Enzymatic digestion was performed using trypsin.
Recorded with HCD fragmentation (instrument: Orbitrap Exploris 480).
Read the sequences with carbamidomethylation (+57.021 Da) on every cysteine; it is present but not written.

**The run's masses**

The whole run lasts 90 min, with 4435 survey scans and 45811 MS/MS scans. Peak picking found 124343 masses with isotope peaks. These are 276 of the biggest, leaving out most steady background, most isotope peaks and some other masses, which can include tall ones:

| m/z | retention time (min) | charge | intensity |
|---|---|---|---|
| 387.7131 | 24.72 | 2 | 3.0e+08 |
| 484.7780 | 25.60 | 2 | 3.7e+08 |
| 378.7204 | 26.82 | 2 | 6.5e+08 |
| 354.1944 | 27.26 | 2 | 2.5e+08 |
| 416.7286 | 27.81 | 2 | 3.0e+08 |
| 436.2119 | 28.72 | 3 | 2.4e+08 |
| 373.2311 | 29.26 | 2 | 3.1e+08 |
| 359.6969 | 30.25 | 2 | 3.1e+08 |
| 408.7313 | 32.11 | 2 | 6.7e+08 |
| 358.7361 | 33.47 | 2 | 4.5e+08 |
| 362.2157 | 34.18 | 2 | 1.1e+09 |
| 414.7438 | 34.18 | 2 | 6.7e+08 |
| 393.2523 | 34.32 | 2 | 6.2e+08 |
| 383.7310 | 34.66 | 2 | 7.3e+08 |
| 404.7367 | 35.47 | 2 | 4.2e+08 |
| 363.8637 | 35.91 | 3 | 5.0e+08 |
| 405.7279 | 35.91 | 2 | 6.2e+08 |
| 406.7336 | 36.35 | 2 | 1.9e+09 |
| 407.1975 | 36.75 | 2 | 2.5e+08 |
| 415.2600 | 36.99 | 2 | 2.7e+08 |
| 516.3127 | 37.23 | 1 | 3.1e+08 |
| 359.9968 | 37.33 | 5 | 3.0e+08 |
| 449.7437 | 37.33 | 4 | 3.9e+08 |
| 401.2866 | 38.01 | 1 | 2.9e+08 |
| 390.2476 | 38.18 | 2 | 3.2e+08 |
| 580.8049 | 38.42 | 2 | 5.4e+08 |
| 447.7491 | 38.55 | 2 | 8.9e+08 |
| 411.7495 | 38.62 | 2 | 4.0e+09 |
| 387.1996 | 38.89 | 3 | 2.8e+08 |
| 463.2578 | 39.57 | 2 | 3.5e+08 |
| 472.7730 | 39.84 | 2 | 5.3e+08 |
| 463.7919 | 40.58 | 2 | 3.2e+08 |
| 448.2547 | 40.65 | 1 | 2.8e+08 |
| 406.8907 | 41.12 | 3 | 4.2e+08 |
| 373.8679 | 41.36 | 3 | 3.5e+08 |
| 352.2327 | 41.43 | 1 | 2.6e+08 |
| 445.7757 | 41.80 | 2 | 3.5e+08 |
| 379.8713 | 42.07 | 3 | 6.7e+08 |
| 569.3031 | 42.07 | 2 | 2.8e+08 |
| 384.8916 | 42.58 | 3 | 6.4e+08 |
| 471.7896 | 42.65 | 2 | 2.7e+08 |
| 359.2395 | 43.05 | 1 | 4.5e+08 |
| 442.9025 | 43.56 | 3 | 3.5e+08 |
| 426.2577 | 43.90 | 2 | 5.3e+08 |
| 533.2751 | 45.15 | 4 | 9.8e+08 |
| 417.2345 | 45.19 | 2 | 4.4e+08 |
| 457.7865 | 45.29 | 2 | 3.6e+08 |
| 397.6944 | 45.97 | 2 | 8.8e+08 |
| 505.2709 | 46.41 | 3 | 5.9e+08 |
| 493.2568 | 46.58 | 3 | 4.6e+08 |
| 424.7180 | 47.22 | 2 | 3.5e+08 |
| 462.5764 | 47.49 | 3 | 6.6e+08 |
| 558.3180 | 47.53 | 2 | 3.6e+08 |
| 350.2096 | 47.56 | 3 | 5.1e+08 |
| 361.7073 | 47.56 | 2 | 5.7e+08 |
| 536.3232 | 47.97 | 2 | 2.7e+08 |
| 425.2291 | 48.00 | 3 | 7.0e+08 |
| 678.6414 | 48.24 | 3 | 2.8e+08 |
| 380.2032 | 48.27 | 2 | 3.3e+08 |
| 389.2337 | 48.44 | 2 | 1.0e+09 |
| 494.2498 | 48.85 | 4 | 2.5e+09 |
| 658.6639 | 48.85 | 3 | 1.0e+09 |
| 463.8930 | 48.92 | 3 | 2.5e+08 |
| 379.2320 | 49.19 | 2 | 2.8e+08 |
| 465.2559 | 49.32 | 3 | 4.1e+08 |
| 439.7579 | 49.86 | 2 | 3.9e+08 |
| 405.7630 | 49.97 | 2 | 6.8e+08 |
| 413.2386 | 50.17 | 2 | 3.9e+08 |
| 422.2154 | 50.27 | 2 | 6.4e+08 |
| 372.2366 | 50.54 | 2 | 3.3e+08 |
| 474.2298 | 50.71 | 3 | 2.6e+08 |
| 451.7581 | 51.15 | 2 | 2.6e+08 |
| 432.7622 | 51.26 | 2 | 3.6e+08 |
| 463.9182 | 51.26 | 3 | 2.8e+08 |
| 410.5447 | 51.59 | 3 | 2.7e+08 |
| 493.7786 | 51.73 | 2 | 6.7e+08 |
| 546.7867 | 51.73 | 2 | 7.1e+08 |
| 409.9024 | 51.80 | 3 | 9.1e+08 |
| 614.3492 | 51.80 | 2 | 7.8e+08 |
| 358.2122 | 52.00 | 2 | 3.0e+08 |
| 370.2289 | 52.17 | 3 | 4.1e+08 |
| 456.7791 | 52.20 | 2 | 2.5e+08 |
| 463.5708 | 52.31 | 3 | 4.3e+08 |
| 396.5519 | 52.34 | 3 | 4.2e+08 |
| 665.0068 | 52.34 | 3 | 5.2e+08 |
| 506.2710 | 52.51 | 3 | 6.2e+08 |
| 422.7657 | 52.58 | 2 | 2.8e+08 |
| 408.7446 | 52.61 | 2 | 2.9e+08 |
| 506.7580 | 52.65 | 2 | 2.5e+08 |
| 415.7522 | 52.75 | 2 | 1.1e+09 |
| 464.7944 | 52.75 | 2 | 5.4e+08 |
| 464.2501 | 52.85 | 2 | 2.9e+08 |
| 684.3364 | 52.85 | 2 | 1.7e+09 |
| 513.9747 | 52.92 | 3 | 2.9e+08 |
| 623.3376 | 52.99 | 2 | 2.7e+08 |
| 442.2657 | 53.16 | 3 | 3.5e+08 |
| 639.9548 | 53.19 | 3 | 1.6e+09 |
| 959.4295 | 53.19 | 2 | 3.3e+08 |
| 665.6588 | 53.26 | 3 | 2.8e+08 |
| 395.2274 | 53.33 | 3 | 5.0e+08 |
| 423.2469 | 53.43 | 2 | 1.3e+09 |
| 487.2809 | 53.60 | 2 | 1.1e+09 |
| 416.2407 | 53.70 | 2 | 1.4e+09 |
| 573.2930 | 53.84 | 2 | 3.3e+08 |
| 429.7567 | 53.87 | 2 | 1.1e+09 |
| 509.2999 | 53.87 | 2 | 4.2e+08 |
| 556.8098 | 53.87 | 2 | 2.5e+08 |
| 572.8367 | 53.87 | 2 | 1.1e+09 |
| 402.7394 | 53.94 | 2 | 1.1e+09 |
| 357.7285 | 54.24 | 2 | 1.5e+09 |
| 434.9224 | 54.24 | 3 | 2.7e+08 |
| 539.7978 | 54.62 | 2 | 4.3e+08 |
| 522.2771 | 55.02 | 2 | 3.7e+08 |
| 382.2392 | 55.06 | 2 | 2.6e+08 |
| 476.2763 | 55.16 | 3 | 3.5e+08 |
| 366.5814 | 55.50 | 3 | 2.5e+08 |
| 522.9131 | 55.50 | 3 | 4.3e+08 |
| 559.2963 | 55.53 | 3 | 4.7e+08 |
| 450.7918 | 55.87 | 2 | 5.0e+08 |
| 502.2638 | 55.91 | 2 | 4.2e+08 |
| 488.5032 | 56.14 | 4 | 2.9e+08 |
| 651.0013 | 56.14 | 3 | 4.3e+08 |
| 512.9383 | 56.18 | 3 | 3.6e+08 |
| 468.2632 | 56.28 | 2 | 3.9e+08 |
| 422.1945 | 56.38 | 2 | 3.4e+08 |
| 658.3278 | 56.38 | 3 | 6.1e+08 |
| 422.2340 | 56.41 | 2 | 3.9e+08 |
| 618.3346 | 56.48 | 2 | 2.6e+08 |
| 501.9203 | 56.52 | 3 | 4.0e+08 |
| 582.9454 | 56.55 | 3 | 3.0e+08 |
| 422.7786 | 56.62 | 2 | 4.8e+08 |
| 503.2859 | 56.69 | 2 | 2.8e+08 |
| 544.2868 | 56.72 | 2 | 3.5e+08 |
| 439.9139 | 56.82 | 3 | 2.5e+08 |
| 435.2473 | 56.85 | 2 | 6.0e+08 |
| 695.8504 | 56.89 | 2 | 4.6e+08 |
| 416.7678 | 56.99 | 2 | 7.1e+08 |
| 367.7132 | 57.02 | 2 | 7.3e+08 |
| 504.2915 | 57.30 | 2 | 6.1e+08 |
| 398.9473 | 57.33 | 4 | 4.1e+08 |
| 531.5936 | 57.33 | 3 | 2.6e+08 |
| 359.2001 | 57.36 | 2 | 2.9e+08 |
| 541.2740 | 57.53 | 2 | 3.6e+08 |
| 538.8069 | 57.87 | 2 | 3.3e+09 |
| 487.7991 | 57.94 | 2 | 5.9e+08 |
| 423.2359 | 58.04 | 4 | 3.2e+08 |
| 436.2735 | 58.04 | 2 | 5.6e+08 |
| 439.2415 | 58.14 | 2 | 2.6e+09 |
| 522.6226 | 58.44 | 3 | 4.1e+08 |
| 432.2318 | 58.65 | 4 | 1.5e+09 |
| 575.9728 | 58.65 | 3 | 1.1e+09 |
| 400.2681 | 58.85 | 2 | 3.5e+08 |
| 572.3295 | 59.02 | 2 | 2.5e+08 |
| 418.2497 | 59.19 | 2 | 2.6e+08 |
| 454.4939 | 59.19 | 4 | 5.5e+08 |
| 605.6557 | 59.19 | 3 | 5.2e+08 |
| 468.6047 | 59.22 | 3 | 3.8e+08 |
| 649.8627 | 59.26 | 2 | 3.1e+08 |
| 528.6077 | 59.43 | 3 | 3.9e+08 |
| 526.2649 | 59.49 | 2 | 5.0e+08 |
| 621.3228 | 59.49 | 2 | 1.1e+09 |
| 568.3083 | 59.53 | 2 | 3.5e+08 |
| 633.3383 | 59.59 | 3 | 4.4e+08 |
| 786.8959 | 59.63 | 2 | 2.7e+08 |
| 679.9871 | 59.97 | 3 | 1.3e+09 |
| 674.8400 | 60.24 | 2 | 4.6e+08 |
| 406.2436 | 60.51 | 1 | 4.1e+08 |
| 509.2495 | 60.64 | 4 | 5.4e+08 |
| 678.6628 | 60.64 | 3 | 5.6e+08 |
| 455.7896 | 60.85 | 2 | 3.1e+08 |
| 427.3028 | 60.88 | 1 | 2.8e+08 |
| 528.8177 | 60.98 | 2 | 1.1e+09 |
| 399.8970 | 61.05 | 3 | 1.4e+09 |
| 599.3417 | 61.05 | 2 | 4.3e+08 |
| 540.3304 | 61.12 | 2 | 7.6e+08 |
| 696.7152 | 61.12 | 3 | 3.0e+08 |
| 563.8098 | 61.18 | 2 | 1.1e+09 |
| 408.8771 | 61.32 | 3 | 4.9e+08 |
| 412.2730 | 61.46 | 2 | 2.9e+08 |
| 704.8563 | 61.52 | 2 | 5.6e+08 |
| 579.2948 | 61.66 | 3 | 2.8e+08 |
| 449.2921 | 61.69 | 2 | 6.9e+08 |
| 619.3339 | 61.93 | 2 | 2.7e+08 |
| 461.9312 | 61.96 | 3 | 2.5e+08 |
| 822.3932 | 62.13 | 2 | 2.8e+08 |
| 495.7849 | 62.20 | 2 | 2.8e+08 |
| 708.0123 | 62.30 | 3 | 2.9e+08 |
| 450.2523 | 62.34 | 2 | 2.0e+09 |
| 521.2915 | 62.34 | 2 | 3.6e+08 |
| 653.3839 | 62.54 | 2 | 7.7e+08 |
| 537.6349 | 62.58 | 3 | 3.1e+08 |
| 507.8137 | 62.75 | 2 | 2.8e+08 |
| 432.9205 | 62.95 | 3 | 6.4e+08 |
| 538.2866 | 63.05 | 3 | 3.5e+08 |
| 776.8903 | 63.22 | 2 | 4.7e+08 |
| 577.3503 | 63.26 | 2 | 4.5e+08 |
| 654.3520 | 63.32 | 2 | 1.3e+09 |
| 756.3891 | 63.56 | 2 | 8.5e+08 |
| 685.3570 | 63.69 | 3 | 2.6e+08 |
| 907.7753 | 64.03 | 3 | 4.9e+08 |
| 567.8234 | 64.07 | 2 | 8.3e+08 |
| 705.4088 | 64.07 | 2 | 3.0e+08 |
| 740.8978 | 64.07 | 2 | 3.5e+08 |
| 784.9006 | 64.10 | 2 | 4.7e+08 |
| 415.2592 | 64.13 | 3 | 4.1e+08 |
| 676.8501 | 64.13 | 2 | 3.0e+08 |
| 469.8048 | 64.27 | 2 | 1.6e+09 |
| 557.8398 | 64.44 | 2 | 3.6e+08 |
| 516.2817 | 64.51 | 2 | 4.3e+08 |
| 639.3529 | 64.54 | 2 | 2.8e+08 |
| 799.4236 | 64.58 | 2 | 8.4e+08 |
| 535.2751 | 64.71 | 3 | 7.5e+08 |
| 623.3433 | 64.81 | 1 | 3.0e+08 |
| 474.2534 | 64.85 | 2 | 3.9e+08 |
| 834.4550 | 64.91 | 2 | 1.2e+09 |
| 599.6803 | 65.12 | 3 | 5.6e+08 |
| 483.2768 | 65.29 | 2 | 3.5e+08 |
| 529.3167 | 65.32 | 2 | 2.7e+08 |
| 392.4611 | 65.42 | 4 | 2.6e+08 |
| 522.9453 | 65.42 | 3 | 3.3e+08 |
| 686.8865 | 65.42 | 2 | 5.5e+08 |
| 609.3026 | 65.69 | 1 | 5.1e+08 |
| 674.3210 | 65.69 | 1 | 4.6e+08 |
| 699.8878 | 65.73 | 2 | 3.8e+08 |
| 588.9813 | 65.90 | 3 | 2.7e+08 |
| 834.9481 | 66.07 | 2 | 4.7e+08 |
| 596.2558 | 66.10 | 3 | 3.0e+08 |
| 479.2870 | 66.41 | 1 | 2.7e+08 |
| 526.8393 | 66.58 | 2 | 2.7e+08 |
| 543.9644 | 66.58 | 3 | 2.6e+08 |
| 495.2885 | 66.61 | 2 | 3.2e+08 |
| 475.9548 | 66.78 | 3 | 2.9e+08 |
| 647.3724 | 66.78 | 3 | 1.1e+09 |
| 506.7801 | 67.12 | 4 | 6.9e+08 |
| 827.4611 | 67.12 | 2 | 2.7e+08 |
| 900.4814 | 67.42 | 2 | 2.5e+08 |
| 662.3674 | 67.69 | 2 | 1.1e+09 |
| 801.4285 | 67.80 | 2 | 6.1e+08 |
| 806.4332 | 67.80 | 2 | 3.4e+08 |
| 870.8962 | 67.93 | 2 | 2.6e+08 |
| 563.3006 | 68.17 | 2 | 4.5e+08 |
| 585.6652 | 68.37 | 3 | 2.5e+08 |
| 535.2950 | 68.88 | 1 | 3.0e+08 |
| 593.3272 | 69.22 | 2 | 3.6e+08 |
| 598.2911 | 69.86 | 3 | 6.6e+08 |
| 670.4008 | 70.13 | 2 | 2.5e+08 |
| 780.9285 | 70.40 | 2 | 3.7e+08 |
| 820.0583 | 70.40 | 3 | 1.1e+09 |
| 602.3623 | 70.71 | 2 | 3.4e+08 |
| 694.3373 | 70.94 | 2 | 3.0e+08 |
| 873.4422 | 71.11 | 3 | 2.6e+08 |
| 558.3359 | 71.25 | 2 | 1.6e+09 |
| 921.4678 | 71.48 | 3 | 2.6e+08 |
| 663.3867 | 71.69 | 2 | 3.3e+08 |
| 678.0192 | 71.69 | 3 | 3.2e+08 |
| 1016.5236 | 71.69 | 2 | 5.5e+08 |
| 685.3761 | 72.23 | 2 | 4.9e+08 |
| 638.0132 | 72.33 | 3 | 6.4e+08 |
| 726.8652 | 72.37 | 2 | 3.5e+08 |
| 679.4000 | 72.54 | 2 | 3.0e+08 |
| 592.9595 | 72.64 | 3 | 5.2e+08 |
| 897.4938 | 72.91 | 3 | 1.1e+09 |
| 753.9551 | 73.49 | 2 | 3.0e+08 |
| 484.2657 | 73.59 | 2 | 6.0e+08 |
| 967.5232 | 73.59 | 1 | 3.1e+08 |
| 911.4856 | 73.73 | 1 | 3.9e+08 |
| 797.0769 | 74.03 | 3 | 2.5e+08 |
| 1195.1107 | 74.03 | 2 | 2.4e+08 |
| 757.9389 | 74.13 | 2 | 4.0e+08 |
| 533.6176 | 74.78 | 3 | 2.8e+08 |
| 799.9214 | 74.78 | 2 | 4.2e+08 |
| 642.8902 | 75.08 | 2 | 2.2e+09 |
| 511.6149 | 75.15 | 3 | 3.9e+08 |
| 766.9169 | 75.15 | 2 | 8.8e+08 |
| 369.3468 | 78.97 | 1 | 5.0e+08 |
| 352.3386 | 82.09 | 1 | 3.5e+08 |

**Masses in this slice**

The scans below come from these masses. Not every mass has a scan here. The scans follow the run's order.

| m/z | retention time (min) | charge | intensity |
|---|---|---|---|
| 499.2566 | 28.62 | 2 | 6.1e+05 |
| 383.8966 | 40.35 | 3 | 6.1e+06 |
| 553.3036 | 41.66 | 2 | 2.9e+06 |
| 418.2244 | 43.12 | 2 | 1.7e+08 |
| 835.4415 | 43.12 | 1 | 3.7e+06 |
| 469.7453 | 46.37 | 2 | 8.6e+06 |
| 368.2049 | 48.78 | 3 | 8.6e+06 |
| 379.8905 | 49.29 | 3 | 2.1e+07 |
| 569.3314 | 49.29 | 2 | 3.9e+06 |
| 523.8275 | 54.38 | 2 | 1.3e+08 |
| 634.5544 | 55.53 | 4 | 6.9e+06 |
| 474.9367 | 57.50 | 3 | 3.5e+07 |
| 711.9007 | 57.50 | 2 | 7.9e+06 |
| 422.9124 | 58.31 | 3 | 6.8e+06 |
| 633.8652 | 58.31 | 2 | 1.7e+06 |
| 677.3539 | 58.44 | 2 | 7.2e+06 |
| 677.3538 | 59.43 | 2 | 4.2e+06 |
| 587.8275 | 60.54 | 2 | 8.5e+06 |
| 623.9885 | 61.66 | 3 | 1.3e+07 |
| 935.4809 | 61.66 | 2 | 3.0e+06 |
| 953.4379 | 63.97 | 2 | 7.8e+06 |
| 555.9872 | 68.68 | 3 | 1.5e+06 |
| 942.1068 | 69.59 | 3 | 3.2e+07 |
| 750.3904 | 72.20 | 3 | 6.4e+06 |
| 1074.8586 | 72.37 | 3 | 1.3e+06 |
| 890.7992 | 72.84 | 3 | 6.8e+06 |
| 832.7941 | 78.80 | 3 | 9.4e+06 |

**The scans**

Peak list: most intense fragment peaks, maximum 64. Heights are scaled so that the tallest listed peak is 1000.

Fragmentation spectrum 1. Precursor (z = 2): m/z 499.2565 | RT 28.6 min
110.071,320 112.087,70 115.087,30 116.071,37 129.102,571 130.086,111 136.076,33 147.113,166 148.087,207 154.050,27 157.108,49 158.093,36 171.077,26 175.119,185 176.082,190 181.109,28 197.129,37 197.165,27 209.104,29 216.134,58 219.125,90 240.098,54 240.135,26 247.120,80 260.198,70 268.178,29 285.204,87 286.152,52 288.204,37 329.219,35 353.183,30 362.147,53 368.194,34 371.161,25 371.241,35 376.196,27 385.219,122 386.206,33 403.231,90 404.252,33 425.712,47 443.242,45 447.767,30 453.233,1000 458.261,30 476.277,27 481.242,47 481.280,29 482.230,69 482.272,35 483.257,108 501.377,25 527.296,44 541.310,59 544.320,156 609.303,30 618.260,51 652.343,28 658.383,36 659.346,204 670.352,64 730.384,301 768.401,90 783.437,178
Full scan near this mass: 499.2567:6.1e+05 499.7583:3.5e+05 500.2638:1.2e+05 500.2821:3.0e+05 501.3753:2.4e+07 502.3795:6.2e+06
Ions assigned: none
Call: unidentified

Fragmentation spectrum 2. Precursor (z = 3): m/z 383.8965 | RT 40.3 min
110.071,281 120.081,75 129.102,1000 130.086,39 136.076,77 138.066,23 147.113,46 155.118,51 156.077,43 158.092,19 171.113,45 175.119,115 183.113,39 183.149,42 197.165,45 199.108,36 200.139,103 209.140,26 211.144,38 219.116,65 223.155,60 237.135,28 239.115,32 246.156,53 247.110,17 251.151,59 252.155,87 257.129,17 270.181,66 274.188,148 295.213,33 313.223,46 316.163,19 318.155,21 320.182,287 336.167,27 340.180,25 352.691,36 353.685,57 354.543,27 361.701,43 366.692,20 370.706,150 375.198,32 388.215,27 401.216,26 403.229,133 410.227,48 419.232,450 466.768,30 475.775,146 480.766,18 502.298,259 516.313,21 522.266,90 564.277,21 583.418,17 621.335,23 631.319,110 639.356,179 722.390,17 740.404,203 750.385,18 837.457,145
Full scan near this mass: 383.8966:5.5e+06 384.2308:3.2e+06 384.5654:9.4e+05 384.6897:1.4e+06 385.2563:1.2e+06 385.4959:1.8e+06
Ions assigned: 175.12 -> y1 | 274.19 -> y2 | 403.23 -> y3 | 502.30 -> y4 | 639.36 -> y5 | 320.18 -> y5^2 | 740.40 -> y6 | 370.71 -> y6^2 | 837.46 -> y7 | 419.23 -> y7^2 | 475.78 -> y8^2 | 200.14 -> b2 | 313.22 -> b3 | 158.09 -> y1-NH3 | 722.39 -> y6-H2O | 361.70 -> y6-H2O^2 | 410.23 -> y7-H2O^2 | 466.77 -> y8-H2O^2 | 183.11 -> b2-NH3 | 295.21 -> b3-H2O | 171.11 -> internal-PT-CO | 183.15 -> internal-LP-CO | 199.11 -> internal-PT | 209.14 -> internal-HV-CO | 211.14 -> internal-LP | 237.14 -> internal-HV | 239.12 -> internal-TH | 318.16 -> internal-PTH-H2O | 336.17 -> internal-PTH | 564.28 -> internal-PTHVE | 110.07 -> imm. H
Call: AKLPTHVEVR
Chance of being right: 0.99
Alternative assignments: none

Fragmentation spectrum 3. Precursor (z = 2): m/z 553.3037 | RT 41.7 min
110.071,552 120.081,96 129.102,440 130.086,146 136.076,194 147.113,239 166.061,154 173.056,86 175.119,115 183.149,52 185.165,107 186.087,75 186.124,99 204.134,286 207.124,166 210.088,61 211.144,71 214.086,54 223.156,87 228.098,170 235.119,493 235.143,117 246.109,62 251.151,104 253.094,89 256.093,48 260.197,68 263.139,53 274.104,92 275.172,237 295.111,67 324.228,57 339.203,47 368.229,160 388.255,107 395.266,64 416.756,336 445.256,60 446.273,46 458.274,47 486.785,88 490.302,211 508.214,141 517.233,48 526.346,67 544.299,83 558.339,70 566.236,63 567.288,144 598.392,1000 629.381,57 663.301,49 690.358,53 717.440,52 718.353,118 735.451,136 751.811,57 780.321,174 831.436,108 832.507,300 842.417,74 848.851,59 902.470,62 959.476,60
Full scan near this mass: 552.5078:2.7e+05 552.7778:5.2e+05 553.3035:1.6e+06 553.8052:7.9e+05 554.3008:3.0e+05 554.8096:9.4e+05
Ions assigned: 147.11 -> y1 | 204.13 -> y2 | 275.17 -> y3 | 388.26 -> y4 | 598.39 -> y6 | 735.45 -> y7 | 368.23 -> y7^2 | 832.51 -> y8 | 416.76 -> y8^2 | 173.06 -> b2 | 274.10 -> b3 | 508.21 -> b5 | 718.35 -> b7 | 831.44 -> b8 | 902.47 -> b9 | 129.10 -> y1-H2O | 130.09 -> y1-NH3 | 186.12 -> y2-H2O | 458.27 -> y9-H2O^2 | 486.79 -> y10-H2O^2 | 256.09 -> b3-H2O | 246.11 -> a3 | 690.36 -> a7 | 544.30 -> precursor-H2O^2 | 183.15 -> internal-PI-CO | 207.12 -> internal-PH-CO | 211.14 -> internal-PI | 235.12 -> internal-PH | 324.23 -> internal-PII | 395.27 -> internal-PIIA | 445.26 -> internal-PHPI | 558.34 -> internal-PHPII | 629.38 -> internal-PHPIIA | 110.07 -> imm. H
Call: DGTPHPIIAGK
Chance of being right: 0.99
Alternative assignments: none

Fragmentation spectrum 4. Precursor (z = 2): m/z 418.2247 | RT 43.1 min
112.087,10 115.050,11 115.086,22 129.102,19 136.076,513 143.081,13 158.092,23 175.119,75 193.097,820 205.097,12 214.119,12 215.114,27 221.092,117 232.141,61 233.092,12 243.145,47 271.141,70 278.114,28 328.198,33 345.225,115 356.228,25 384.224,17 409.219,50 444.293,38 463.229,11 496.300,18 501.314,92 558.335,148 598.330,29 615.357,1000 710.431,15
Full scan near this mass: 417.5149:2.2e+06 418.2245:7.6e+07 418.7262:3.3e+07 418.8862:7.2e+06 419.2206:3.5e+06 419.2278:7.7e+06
Ions assigned: 175.12 -> y1 | 232.14 -> y2 | 345.23 -> y3 | 444.29 -> y4 | 501.31 -> y5 | 558.34 -> y6 | 615.36 -> y7 | 221.09 -> b2 | 278.11 -> b3 | 158.09 -> y1-NH3 | 215.11 -> y2-NH3 | 328.20 -> y3-NH3 | 598.33 -> y7-NH3 | 193.10 -> a2 | 409.22 -> precursor-H2O^2 | 115.05 -> internal-GG | 214.12 -> internal-GGV | 271.14 -> internal-GGGV | 112.09 -> imm. R-NH3 | 136.08 -> imm. Y
Call: GYGGGVIGR
Chance of being right: 0.99
Alternative assignments: none

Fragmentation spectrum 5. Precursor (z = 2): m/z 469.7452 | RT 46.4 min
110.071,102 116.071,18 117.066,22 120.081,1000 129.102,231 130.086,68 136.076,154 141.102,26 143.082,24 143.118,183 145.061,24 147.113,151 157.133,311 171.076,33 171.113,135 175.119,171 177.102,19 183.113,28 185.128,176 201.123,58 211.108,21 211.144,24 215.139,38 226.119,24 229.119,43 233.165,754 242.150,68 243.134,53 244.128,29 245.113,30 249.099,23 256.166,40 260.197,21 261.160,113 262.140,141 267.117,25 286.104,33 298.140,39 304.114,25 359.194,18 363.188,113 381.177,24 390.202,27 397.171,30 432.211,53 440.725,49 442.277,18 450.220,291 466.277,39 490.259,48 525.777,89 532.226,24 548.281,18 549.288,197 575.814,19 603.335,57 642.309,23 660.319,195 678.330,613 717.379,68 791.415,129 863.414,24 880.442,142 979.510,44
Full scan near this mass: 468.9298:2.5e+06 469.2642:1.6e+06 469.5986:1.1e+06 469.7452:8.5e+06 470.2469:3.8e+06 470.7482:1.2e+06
Ions assigned: 147.11 -> y1 | 262.14 -> y2 | 363.19 -> y3 | 450.22 -> y4 | 549.29 -> y5 | 678.33 -> y6 | 791.42 -> y7 | 261.16 -> b2 | 390.20 -> b3 | 129.10 -> y1-H2O | 130.09 -> y1-NH3 | 244.13 -> y2-H2O | 245.11 -> y2-NH3 | 432.21 -> y4-H2O | 660.32 -> y6-H2O | 233.17 -> a2 | 201.12 -> internal-EV-CO | 211.11 -> internal-EV-H2O | 215.14 -> internal-IE-CO | 229.12 -> internal-EV | 243.13 -> internal-IE | 286.10 -> internal-STD-H2O | 304.11 -> internal-STD | 120.08 -> imm. F
Call: FIEVSTDK
Chance of being right: 0.99
Alternative assignments: none
Probable co-eluting peptide: ALAVAVYNHYKR/3 at m/z 468.93, with 175.12 -> y1 | 185.13 -> b2 | 256.17 -> b3 | 466.28 -> y3 | 603.34 -> y4 | 717.38 -> y5 | 880.44 -> y6 | 979.51 -> y7

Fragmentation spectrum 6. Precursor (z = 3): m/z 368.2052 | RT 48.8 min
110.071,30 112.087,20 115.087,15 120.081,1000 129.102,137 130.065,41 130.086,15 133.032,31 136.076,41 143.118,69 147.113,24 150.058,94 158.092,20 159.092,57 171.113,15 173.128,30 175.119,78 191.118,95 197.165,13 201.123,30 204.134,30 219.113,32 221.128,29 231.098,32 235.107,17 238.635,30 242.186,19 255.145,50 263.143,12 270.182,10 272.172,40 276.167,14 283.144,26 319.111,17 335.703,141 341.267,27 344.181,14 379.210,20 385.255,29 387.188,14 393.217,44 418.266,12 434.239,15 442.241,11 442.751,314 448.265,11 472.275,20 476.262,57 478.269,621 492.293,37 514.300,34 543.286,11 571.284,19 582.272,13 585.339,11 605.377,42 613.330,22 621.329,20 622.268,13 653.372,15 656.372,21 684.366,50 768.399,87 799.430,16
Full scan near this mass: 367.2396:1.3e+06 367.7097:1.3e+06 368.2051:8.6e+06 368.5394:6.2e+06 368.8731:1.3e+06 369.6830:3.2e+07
Ions assigned: 175.12 -> y1 | 272.17 -> y2 | 385.26 -> y3 | 514.30 -> y4 | 335.70 -> y5^2 | 393.22 -> y6^2 | 442.75 -> y7^2 | 478.27 -> y8^2 | 219.11 -> b2 | 158.09 -> y1-NH3 | 255.15 -> y2-NH3 | 653.37 -> y5-NH3 | 768.40 -> y6-NH3 | 434.24 -> y7-NH3^2 | 191.12 -> a2 | 143.12 -> internal-AV-CO | 171.11 -> internal-AV | 442.24 -> internal-AVDR | 112.09 -> imm. R-NH3 | 120.08 -> imm. F
Call: FAVDRELPR
Chance of being right: 0.99
Alternative assignments: none

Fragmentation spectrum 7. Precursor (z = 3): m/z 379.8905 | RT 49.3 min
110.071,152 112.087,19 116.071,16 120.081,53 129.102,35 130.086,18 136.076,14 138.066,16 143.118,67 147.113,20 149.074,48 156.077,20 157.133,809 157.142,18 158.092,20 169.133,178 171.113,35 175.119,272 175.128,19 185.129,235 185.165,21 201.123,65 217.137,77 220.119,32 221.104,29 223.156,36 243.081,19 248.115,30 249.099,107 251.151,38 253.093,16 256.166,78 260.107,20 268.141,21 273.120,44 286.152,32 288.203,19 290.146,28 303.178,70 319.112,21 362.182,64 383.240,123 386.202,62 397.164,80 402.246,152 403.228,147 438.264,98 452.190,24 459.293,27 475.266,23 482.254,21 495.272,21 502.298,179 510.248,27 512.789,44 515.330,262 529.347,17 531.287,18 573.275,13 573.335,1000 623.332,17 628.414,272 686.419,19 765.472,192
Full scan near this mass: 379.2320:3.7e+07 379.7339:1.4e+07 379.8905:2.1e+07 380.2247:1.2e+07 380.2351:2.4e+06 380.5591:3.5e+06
Ions assigned: 175.12 -> y1 | 303.18 -> y2 | 402.25 -> y3 | 515.33 -> y4 | 628.41 -> y5 | 765.47 -> y6 | 383.24 -> y6^2 | 512.79 -> y8^2 | 510.25 -> b4 | 623.33 -> b5 | 158.09 -> y1-NH3 | 286.15 -> y2-NH3 | 217.14 -> a2 | 482.25 -> a4 | 397.16 -> internal-MQH | 110.07 -> imm. H | 112.09 -> imm. R-NH3
Call: LMQHLLVQR
Chance of being right: 0.99
Alternative assignments: none

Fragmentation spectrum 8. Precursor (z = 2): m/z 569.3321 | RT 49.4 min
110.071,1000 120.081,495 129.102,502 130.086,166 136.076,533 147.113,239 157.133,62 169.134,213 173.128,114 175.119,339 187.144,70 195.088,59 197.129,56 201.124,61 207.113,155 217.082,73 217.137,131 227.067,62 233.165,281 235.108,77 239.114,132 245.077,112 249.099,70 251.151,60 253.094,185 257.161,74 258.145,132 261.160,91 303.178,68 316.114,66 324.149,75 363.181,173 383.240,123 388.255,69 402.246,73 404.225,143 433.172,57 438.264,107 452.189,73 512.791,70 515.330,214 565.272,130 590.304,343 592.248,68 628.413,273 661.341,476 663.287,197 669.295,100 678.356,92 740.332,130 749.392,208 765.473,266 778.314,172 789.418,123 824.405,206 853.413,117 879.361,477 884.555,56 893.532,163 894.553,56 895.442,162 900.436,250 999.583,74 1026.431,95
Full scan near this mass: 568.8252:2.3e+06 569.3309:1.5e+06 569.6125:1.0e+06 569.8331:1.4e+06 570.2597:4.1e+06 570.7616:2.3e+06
Same neutral mass as scan 7, in a different charge state and at about the same time. Recurring here: scan 7's y1, y2, y3, y4, y5, y6, y6^2 and y8^2.
Ions assigned: 175.12 -> y1 | 303.18 -> y2 | 402.25 -> y3 | 515.33 -> y4 | 628.41 -> y5 | 765.47 -> y6 | 383.24 -> y6^2 | 893.53 -> y7 | 512.79 -> y8^2 | 217.14 -> a2 | 110.07 -> imm. H
Call: LMQHLLVQR
Chance of being right: 0.99
Alternative assignments: none
Probable co-eluting peptide: EDAYAWTQR/2 at m/z 570.26, with 245.08 -> b2 | 316.11 -> b3 | 404.23 -> y3 | 590.30 -> y4 | 661.34 -> y5 | 824.41 -> y6 | 895.44 -> y7

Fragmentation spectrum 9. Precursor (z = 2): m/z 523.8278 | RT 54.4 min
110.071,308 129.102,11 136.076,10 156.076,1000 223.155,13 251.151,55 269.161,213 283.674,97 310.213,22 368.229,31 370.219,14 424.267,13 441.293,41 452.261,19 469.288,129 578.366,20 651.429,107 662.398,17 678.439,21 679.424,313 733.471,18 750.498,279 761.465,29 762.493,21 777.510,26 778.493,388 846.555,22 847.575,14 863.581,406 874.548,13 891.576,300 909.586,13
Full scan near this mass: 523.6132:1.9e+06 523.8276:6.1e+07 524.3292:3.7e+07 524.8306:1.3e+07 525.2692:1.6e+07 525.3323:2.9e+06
Ions assigned: 156.08 -> y1 | 269.16 -> y2 | 368.23 -> y3 | 578.37 -> y5 | 370.22 -> b3 | 469.29 -> b4 | 283.67 -> b5^2 | 679.42 -> b6 | 778.49 -> b7 | 891.58 -> b8 | 251.15 -> y2-H2O | 452.26 -> b4-NH3 | 662.40 -> b6-NH3 | 761.47 -> b7-NH3 | 874.55 -> b8-NH3 | 441.29 -> a4 | 651.43 -> a6 | 750.50 -> a7 | 863.58 -> a8 | 310.21 -> internal-VPI | 110.07 -> imm. H
Call: RVNVPIVLH
Chance of being right: 0.99
Alternative assignments: none

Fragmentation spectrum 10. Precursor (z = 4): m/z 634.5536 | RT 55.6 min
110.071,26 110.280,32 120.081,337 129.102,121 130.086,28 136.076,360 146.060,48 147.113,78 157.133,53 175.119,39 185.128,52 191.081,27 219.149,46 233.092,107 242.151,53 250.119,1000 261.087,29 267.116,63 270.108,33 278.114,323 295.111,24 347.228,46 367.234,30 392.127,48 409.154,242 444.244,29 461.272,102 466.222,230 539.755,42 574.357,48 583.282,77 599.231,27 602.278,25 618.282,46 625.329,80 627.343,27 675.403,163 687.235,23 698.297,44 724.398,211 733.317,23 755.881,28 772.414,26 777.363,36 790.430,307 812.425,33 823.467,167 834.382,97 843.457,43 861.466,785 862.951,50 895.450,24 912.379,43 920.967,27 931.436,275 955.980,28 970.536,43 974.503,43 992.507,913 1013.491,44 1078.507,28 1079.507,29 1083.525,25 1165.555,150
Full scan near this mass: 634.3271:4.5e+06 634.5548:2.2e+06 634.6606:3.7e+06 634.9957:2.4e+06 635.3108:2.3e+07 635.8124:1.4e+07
Ions assigned: 175.12 -> y1 | 755.88 -> y12^2 | 812.43 -> y13^2 | 862.95 -> y14^2 | 955.98 -> y16^2 | 1013.49 -> y17^2 | 834.38 -> b15^2 | 110.07 -> imm. H | 136.08 -> imm. Y
Call: TGYSTDADTLEELRDQHSIVER
Chance of being right: 0.90
Alternative assignments: none

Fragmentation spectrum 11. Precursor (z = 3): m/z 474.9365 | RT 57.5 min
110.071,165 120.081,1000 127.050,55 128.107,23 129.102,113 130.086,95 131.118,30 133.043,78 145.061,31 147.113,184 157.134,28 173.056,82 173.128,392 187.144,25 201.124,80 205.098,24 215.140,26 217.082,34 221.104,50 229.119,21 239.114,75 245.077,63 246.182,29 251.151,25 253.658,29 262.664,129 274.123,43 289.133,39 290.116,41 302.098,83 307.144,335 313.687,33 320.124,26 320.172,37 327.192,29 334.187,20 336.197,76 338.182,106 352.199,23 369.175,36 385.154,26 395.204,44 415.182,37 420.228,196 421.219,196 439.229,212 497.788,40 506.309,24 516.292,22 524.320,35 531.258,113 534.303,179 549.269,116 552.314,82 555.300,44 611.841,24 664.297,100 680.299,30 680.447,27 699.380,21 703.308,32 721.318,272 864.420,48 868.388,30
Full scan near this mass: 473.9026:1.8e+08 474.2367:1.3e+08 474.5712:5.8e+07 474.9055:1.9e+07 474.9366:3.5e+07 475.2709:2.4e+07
Ions assigned: 147.11 -> y1 | 246.18 -> y2 | 680.45 -> y6 | 497.79 -> y9^2 | 555.30 -> y10^2 | 611.84 -> y11^2 | 201.12 -> b2 | 129.10 -> y1-H2O | 130.09 -> y1-NH3 | 173.13 -> a2 | 110.07 -> imm. H
Call: SLLDGQEHIALVK
Chance of being right: 0.99
Alternative assignments: none
Probable co-eluting peptide: SLHTLFGDELCK/3 at m/z 473.90, with 307.14 -> y2 | 338.18 -> b3 | 420.23 -> y3 | 439.23 -> b4 | 549.27 -> y4 | 552.31 -> b5 | 664.30 -> y5 | 699.38 -> b6 | 721.32 -> y6 | 868.39 -> y7

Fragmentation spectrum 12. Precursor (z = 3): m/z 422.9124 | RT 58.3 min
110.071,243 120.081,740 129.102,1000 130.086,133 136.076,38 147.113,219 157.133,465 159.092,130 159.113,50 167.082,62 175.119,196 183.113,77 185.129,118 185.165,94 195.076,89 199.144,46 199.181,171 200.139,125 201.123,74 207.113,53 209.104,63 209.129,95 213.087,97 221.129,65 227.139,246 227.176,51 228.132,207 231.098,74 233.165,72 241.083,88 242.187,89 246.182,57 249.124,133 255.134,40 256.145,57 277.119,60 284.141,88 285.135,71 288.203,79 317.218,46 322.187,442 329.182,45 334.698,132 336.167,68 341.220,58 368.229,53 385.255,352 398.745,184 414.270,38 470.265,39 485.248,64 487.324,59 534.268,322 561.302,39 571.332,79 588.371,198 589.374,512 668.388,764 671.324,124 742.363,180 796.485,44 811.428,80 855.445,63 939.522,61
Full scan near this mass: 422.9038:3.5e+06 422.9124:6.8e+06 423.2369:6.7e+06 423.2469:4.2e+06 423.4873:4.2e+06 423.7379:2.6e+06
Ions assigned: 175.12 -> y1 | 288.20 -> y2 | 385.26 -> y3 | 571.33 -> y4 | 668.39 -> y5 | 334.70 -> y5^2 | 796.49 -> y6 | 398.75 -> y6^2 | 368.23 -> y3-NH3 | 241.08 -> b2-H2O | 231.10 -> a2 | 159.09 -> imm. W
Call: EEVLKPWPLR
Chance of being right: 0.99
Alternative assignments: none

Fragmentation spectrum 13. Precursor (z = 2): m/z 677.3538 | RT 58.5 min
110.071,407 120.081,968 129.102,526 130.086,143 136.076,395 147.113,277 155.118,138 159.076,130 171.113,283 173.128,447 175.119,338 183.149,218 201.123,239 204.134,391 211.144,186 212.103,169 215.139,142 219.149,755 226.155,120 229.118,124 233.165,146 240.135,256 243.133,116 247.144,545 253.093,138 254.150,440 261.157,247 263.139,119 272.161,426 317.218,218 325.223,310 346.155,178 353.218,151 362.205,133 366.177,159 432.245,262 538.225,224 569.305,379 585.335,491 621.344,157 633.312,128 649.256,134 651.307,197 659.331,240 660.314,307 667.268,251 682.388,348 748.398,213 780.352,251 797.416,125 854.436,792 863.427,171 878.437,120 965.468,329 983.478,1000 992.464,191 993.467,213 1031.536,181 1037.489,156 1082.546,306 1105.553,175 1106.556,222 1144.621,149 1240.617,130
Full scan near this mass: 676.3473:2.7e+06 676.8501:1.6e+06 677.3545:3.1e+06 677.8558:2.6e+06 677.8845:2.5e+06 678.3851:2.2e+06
Ions assigned: 147.11 -> y1 | 204.13 -> y2 | 317.22 -> y3 | 432.25 -> y4 | 569.31 -> y5 | 682.39 -> y6 | 797.42 -> y7 | 854.44 -> y8 | 983.48 -> y9 | 1082.55 -> y10 | 1240.62 -> y12 | 171.11 -> b2 | 272.16 -> b3 | 1037.49 -> b10 | 129.10 -> y1-H2O | 130.09 -> y1-NH3 | 965.47 -> y9-H2O | 254.15 -> b3-H2O | 353.22 -> b4-H2O | 366.18 -> internal-DLH | 110.07 -> imm. H
Call: LGTVEGDLHDIGK
Chance of being right: 0.65
Alternative assignments: LGTVEGDIHDIGK (prob. 0.25); IGTVEGDLHDIGK (prob. 0.10)

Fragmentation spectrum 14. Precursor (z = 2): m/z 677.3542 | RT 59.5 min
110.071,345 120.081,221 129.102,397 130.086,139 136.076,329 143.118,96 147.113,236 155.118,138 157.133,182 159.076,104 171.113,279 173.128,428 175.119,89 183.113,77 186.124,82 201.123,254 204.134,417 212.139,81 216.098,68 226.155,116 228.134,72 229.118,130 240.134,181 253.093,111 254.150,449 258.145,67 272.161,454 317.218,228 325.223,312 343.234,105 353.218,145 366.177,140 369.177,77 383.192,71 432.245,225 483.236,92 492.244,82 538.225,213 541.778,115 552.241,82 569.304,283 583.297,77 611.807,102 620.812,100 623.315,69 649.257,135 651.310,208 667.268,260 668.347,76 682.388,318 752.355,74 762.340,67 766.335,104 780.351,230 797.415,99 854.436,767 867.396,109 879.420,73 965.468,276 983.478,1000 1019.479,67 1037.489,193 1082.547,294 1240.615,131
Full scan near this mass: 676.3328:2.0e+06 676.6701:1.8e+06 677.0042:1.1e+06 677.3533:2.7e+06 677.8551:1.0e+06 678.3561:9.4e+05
Ions assigned: 147.11 -> y1 | 204.13 -> y2 | 317.22 -> y3 | 432.25 -> y4 | 569.30 -> y5 | 682.39 -> y6 | 797.42 -> y7 | 854.44 -> y8 | 983.48 -> y9 | 492.24 -> y9^2 | 1082.55 -> y10 | 541.78 -> y10^2 | 1240.62 -> y12 | 620.81 -> y12^2 | 171.11 -> b2 | 272.16 -> b3 | 1037.49 -> b10 | 129.10 -> y1-H2O | 130.09 -> y1-NH3 | 186.12 -> y2-H2O | 965.47 -> y9-H2O | 483.24 -> y9-H2O^2 | 583.30 -> y11-H2O^2 | 611.81 -> y12-H2O^2 | 254.15 -> b3-H2O | 353.22 -> b4-H2O | 1019.48 -> b10-H2O | 143.12 -> a2 | 668.35 -> precursor-H2O^2 | 159.08 -> internal-GT | 173.13 -> internal-TV-CO | 183.11 -> internal-TV-H2O | 201.12 -> internal-TV | 229.12 -> internal-VE | 240.13 -> internal-GTV-H2O | 253.09 -> internal-HD | 258.15 -> internal-GTV | 366.18 -> internal-DLH | 110.07 -> imm. H
Call: LGTVEGDLHDIGK
Chance of being right: 0.65
Alternative assignments: LGTVEGDIHDIGK (prob. 0.25); IGTVEGDLHDIGK (prob. 0.10)

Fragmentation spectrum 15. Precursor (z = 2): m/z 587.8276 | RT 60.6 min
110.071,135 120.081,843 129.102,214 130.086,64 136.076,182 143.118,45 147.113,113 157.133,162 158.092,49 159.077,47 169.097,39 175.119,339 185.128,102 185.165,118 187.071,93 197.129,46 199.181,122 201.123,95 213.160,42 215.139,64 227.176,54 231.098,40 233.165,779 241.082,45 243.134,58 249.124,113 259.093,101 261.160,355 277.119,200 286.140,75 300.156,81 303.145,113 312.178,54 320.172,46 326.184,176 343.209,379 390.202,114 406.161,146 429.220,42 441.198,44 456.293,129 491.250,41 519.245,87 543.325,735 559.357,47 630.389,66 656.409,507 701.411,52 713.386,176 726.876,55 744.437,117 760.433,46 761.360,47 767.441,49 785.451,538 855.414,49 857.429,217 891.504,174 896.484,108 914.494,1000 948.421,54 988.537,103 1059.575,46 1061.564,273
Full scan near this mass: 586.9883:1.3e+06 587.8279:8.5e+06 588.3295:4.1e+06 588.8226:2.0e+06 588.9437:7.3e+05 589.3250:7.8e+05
Ions assigned: 175.12 -> y1 | 343.21 -> y3 | 456.29 -> y4 | 543.33 -> y5 | 656.41 -> y6 | 785.45 -> y7 | 914.49 -> y8 | 1061.56 -> y9 | 261.16 -> b2 | 390.20 -> b3 | 519.25 -> b4 | 158.09 -> y1-NH3 | 326.18 -> y3-NH3 | 767.44 -> y7-H2O | 896.48 -> y8-H2O | 233.17 -> a2 | 491.25 -> a4 | 169.10 -> internal-PA | 201.12 -> internal-IS | 215.14 -> internal-EI-CO | 231.10 -> internal-EE-CO | 241.08 -> internal-EE-H2O | 243.13 -> internal-EI | 249.12 -> internal-FE-CO | 259.09 -> internal-EE | 277.12 -> internal-FE | 406.16 -> internal-FEE | 120.08 -> imm. F
Call: IFEEISIPAR
Chance of being right: 0.99
Alternative assignments: none

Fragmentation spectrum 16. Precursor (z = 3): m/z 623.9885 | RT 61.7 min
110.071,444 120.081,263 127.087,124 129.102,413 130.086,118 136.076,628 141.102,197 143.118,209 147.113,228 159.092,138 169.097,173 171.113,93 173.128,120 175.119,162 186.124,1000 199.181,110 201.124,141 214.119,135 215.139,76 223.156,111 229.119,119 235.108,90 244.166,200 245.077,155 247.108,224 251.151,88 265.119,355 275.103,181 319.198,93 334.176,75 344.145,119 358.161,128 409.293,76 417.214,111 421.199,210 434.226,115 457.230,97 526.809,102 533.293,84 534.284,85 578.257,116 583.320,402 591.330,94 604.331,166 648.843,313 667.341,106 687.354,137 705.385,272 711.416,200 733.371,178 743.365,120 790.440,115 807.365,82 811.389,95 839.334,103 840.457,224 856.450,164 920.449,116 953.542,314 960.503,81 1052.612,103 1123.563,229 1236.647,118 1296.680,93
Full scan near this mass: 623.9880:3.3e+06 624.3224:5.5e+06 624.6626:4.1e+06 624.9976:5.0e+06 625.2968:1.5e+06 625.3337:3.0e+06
Ions assigned: 147.11 -> y1 | 319.20 -> y3 | 434.23 -> y4 | 533.29 -> y5 | 604.33 -> y6 | 733.37 -> y7 | 960.50 -> y9 | 1123.56 -> y10 | 1236.65 -> y11 | 687.35 -> y12^2 | 214.12 -> b2 | 129.10 -> y1-H2O | 130.09 -> y1-NH3 | 201.12 -> y2-NH3 | 186.12 -> a2 | 421.20 -> internal-PWH | 534.28 -> internal-PWHI | 811.39 -> internal-PWHIYN | 110.07 -> imm. H | 136.08 -> imm. Y | 159.09 -> imm. W
Call: NVPWHIYNIEAVDTAK
Chance of being right: 0.99
Alternative assignments: none
Probable co-eluting peptide: EYGLIDEVLEKPNQPK/3 at m/z 624.66, with 244.17 -> y2 | 583.32 -> y5 | 711.42 -> y6 | 840.46 -> y7 | 953.54 -> y8 | 1052.61 -> y9 | 1296.68 -> y11

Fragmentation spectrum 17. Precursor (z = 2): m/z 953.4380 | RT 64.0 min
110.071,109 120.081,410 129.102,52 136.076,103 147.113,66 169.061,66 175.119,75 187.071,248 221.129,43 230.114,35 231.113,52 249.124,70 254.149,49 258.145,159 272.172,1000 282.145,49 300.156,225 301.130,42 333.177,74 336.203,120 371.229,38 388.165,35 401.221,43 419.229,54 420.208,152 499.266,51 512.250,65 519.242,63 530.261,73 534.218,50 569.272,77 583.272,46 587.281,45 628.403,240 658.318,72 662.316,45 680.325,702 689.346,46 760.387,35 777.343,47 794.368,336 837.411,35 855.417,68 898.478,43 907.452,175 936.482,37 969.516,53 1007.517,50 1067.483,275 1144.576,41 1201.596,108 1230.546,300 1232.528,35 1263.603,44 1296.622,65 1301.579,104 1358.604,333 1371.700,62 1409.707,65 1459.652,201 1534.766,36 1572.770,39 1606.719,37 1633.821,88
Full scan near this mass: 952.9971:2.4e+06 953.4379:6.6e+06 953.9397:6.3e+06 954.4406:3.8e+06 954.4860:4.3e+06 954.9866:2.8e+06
Ions assigned: 147.11 -> y1 | 333.18 -> y3 | 420.21 -> y4 | 583.27 -> y5 | 680.33 -> y6 | 794.37 -> y7 | 907.45 -> y8 | 1067.48 -> y9 | 1230.55 -> y10 | 1301.58 -> y11 | 1358.60 -> y12 | 1459.65 -> y13 | 1606.72 -> y14 | 187.07 -> b2 | 300.16 -> b3 | 129.10 -> y1-H2O | 258.15 -> y2-H2O | 662.32 -> y6-H2O | 777.34 -> y7-NH3 | 169.06 -> b2-H2O | 282.15 -> b3-H2O | 530.26 -> b5-H2O | 587.28 -> b6-H2O | 658.32 -> b7-H2O | 221.13 -> internal-FT-CO | 230.11 -> internal-TGA | 231.11 -> internal-FT-H2O | 249.12 -> internal-FT | 388.17 -> internal-CIN | 419.23 -> internal-GLFT | 534.22 -> internal-PYSGE | 120.08 -> imm. F | 136.08 -> imm. Y
Call: EGLFTGAYCINPYSGEK
Chance of being right: 0.99
Alternative assignments: none

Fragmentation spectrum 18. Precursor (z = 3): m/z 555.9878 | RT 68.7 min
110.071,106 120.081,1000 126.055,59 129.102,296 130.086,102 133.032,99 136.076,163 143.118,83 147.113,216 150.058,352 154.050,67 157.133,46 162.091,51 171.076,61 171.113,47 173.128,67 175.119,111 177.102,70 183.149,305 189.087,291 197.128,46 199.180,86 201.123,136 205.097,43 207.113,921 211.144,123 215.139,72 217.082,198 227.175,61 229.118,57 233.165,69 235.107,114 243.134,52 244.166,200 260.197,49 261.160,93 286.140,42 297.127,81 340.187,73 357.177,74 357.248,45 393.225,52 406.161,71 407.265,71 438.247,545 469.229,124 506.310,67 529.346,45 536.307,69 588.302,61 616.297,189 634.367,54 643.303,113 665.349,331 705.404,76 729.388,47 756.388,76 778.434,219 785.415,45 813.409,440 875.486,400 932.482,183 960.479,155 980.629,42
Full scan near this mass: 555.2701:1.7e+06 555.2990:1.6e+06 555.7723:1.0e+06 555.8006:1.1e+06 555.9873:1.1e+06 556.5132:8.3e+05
Ions assigned: none
Call: no confident match

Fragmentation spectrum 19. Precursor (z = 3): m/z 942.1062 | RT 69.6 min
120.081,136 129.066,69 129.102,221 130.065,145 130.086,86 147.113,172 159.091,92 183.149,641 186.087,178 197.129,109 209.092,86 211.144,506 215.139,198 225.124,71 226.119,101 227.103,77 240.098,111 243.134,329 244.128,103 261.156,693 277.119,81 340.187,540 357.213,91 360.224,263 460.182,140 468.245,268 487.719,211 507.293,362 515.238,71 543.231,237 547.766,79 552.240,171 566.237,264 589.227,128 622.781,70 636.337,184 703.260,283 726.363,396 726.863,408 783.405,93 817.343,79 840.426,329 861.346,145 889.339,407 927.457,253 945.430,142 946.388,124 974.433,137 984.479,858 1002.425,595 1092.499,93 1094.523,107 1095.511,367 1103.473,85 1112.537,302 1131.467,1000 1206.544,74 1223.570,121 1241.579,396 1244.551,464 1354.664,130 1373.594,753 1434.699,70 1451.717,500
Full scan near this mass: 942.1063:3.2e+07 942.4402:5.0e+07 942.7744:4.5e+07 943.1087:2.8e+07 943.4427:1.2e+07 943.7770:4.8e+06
Ions assigned: 147.11 -> y1 | 261.16 -> y2 | 360.22 -> y3 | 507.29 -> y4 | 636.34 -> y5 | 783.41 -> y6 | 840.43 -> y7 | 927.46 -> y8 | 984.48 -> y9 | 1112.54 -> y10 | 1241.58 -> y11 | 1354.66 -> y12 | 1451.72 -> y13 | 726.36 -> y13^2 | 186.09 -> b2 | 543.23 -> b5 | 703.26 -> b6 | 889.34 -> b7 | 1002.43 -> b8 | 1131.47 -> b9 | 566.24 -> b9^2 | 1244.55 -> b10 | 622.78 -> b10^2 | 1373.59 -> b11 | 129.10 -> y1-H2O | 130.09 -> y1-NH3 | 244.13 -> y2-NH3 | 1094.52 -> y10-H2O | 1095.51 -> y10-NH3 | 547.77 -> y10-H2O^2 | 1223.57 -> y11-H2O | 1434.70 -> y13-NH3 | 515.24 -> a5 | 861.35 -> a7 | 974.43 -> a8 | 1103.47 -> a9 | 183.15 -> internal-PL-CO | 209.09 -> internal-EP-H2O | 211.14 -> internal-PL | 215.14 -> internal-IE-CO | 225.12 -> internal-IE-H2O | 227.10 -> internal-EP | 243.13 -> internal-IE | 277.12 -> internal-FE | 340.19 -> internal-IEP | 468.25 -> internal-PLEQ | 120.08 -> imm. F | 159.09 -> imm. W | 726.86 -> y13^2 iso1
Call: GQYGHCWIEIEPLEQGSGFEFVNK
Chance of being right: 0.99
Alternative assignments: none

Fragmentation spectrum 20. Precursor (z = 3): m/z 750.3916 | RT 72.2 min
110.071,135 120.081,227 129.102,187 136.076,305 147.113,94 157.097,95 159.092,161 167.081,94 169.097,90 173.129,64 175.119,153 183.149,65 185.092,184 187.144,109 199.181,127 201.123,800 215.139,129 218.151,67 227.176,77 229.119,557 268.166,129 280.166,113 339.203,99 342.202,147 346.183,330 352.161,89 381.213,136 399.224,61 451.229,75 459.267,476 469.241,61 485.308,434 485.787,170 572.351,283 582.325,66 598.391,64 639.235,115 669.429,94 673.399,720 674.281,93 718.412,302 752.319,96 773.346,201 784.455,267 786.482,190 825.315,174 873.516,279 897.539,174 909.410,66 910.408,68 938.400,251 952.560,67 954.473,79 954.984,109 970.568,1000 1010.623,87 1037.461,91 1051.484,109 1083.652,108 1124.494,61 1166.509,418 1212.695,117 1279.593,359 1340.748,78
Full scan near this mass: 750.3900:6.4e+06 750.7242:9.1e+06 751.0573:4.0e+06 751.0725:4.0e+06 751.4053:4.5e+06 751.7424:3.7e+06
Ions assigned: 175.12 -> y1 | 346.18 -> y3 | 459.27 -> y4 | 572.35 -> y5 | 673.40 -> y6 | 786.48 -> y7 | 873.52 -> y8 | 970.57 -> y9 | 485.79 -> y9^2 | 1083.65 -> y10 | 1212.70 -> y11 | 1340.75 -> y12 | 229.12 -> b2 | 342.20 -> b3 | 909.41 -> b7 | 1037.46 -> b8 | 1166.51 -> b9 | 1279.59 -> b10 | 952.56 -> y9-H2O | 201.12 -> a2 | 157.10 -> internal-PS-CO | 167.08 -> internal-PS-H2O | 185.09 -> internal-PS | 187.14 -> internal-IT-CO | 199.18 -> internal-LL-CO | 215.14 -> internal-IT | 227.18 -> internal-LL | 399.22 -> internal-PSIT | 110.07 -> imm. H | 159.09 -> imm. W | 910.41 -> b7 iso1
Call: DLLWDEHQELPSITILGNR
Chance of being right: 0.99
Alternative assignments: none
Probable co-eluting peptide: AGVEEGMVPGGGTVLIDAIPAVAK/3 at m/z 751.07, with 147.11 -> y1 | 218.15 -> y2 | 485.31 -> y5 | 598.39 -> y6 | 669.43 -> y7 | 674.28 -> b7 | 773.35 -> b8 | 784.46 -> y8 | 897.54 -> y9 | 1010.62 -> y10

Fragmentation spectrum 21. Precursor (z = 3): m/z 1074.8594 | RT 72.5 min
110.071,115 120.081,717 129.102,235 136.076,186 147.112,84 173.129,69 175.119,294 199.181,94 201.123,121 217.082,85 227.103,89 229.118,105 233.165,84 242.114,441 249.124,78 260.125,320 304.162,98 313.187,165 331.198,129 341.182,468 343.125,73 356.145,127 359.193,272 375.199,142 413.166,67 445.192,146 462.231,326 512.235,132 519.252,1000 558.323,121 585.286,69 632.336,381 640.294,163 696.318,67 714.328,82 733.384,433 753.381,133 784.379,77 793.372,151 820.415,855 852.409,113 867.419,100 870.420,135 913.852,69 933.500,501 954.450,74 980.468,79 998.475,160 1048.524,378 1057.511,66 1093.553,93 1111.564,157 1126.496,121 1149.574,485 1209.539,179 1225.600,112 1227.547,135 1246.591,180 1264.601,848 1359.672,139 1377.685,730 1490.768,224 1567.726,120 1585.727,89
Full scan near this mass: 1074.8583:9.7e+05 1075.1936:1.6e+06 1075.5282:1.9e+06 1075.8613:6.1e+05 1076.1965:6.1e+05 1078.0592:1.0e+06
Ions assigned: 175.12 -> y1 | 304.16 -> y2 | 375.20 -> y3 | 462.23 -> y4 | 519.25 -> y5 | 632.34 -> y6 | 733.38 -> y7 | 820.42 -> y8 | 933.50 -> y9 | 1048.52 -> y10 | 1149.57 -> y11 | 1264.60 -> y12 | 1377.69 -> y13 | 1490.77 -> y14 | 260.13 -> b3 | 359.19 -> b4 | 585.29 -> b6 | 714.33 -> b7 | 870.42 -> b9 | 998.48 -> b10 | 1111.56 -> b11 | 1225.60 -> b12 | 1585.73 -> b16 | 1246.59 -> y12-H2O | 1359.67 -> y13-H2O | 242.11 -> b3-H2O | 341.18 -> b4-H2O | 696.32 -> b7-H2O | 852.41 -> b9-H2O | 980.47 -> b10-H2O | 1093.55 -> b11-H2O | 1567.73 -> b16-H2O | 331.20 -> a4 | 173.13 -> internal-TV-CO | 201.12 -> internal-TV | 217.08 -> internal-DT | 227.10 -> internal-PE | 229.12 -> internal-LD | 249.12 -> internal-TF | 356.15 -> internal-PEE | 413.17 -> internal-PEEG | 445.19 -> internal-LDTD | 512.24 -> internal-PEEGV | 640.29 -> internal-PEEGVQ | 120.08 -> imm. F
Call: TGTVPEEGVQLNSGDTFILDTDLSTLGSAER
Chance of being right: 0.99
Alternative assignments: none

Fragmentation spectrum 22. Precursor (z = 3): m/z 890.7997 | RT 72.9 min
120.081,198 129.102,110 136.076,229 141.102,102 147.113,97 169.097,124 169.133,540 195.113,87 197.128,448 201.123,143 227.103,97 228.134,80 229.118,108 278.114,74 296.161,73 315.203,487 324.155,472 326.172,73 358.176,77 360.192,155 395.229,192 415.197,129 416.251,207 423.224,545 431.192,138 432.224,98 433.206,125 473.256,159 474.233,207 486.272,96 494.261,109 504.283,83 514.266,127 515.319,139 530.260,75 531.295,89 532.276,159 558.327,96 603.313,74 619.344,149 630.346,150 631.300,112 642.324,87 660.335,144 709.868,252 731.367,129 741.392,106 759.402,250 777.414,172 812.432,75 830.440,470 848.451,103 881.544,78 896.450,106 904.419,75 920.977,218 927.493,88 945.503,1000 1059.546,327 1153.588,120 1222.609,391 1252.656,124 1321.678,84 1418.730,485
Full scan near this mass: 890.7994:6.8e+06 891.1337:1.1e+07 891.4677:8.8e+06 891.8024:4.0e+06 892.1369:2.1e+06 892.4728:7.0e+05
Ions assigned: 147.11 -> y1 | 315.20 -> y3 | 416.25 -> y4 | 515.32 -> y5 | 630.35 -> y6 | 777.41 -> y7 | 848.45 -> y8 | 945.50 -> y9 | 473.26 -> y9^2 | 1059.55 -> y10 | 1222.61 -> y11 | 1321.68 -> y12 | 1418.73 -> y13 | 709.87 -> y13^2 | 920.98 -> y17^2 | 229.12 -> b2 | 433.21 -> b4 | 532.28 -> b5 | 660.34 -> b6 | 759.40 -> b7 | 830.44 -> b8 | 927.49 -> b9 | 1153.59 -> b11 | 1252.66 -> b12 | 129.10 -> y1-H2O | 358.18 -> b3-H2O | 415.20 -> b4-H2O | 514.27 -> b5-H2O | 642.32 -> b6-H2O | 741.39 -> b7-H2O | 812.43 -> b8-H2O | 201.12 -> a2 | 504.28 -> a5 | 141.10 -> internal-AP-CO | 169.10 -> internal-AP | 169.13 -> internal-VP-CO | 195.11 -> internal-PP | 197.13 -> internal-VP | 227.10 -> internal-PE | 228.13 -> internal-VQ | 278.11 -> internal-YN | 324.16 -> internal-PPE | 326.17 -> internal-PEV | 360.19 -> internal-PVY | 423.22 -> internal-PPEV | 431.19 -> internal-PAFD | 432.22 -> internal-FGVQ | 474.23 -> internal-PVYN | 530.26 -> internal-PAFDV | 619.34 -> internal-PPEVPV | 120.08 -> imm. F | 136.08 -> imm. Y
Call: EVFGVQVAPPEVPVYNPAFDVTPAK
Chance of being right: 0.99
Alternative assignments: none

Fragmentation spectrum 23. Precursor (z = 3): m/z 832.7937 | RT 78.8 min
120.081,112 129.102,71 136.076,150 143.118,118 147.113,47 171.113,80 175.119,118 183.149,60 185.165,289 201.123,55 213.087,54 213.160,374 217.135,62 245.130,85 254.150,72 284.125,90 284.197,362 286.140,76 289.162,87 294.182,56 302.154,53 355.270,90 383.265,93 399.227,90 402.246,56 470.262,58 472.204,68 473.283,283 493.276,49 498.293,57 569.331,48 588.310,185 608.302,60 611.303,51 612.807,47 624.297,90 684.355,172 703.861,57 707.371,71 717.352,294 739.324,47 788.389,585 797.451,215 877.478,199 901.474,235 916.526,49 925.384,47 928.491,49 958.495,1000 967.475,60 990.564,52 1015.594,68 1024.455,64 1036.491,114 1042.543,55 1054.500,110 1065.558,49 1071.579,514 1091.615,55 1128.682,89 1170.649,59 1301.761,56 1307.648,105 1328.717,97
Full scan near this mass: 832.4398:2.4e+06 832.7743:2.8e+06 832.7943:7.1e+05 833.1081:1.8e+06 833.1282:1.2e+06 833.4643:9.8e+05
Ions assigned: 147.11 -> y1 | 493.28 -> y4 | 608.30 -> y5 | 707.37 -> y6 | 877.48 -> y8 | 990.56 -> y9 | 1091.62 -> y10 | 1301.76 -> y12 | 129.10 -> y1-H2O | 611.30 -> b6-H2O | 120.08 -> imm. F
Call: EGIDLTIVGPEAPLTLGIVDAFQK
Chance of being right: 0.90
Alternative assignments: none
Probable co-eluting peptide: VLAVDADPDASLGTVLGIAEDALNR/3 at m/z 832.44, with 175.12 -> y1 | 213.16 -> b2 | 284.20 -> b3 | 289.16 -> y2 | 383.27 -> b4 | 402.25 -> y3 | 473.28 -> y4 | 498.29 -> b5 | 569.33 -> b6 | 588.31 -> y5 | 684.36 -> b7 | 717.35 -> y6 | 788.39 -> y7 | 901.47 -> y8 | 958.50 -> y9 | 967.48 -> b10 | 1054.50 -> b11 | 1071.58 -> y10 | 1170.65 -> y11 | 1328.72 -> y13

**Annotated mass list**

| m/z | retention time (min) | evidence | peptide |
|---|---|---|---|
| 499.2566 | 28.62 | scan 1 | unassigned |
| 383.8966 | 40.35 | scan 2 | AKLPTHVEVR |
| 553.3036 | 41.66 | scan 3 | DGTPHPIIAGK |
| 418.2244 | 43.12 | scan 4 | GYGGGVIGR |
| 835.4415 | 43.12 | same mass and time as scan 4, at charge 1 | GYGGGVIGR |
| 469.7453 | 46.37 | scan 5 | FIEVSTDK |
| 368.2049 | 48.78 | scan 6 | FAVDRELPR |
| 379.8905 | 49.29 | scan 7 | LMQHLLVQR |
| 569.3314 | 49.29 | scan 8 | LMQHLLVQR |
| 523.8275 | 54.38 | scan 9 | RVNVPIVLH |
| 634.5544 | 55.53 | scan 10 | TGYSTDADTLEELRDQHSIVER |
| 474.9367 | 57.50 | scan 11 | SLLDGQEHIALVK |
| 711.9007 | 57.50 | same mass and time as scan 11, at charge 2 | SLLDGQEHIALVK |
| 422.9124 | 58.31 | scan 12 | EEVLKPWPLR |
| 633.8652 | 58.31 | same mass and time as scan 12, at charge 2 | EEVLKPWPLR |
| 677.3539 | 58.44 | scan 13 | LGTVEGDLHDIGK (I or L uncertain) |
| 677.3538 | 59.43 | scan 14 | LGTVEGDLHDIGK (I or L uncertain) |
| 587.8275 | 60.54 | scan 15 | IFEEISIPAR |
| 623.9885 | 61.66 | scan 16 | NVPWHIYNIEAVDTAK |
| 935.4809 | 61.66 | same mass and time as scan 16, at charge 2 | NVPWHIYNIEAVDTAK |
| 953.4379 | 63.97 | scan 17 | EGLFTGAYCINPYSGEK |
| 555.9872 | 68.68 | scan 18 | unassigned |
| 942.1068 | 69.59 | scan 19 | GQYGHCWIEIEPLEQGSGFEFVNK |
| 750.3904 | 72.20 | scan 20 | DLLWDEHQELPSITILGNR |
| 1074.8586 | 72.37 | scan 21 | TGTVPEEGVQLNSGDTFILDTDLSTLGSAER |
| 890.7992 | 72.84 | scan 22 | EVFGVQVAPPEVPVYNPAFDVTPAK |
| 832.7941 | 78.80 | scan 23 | EGIDLTIVGPEAPLTLGIVDAFQK |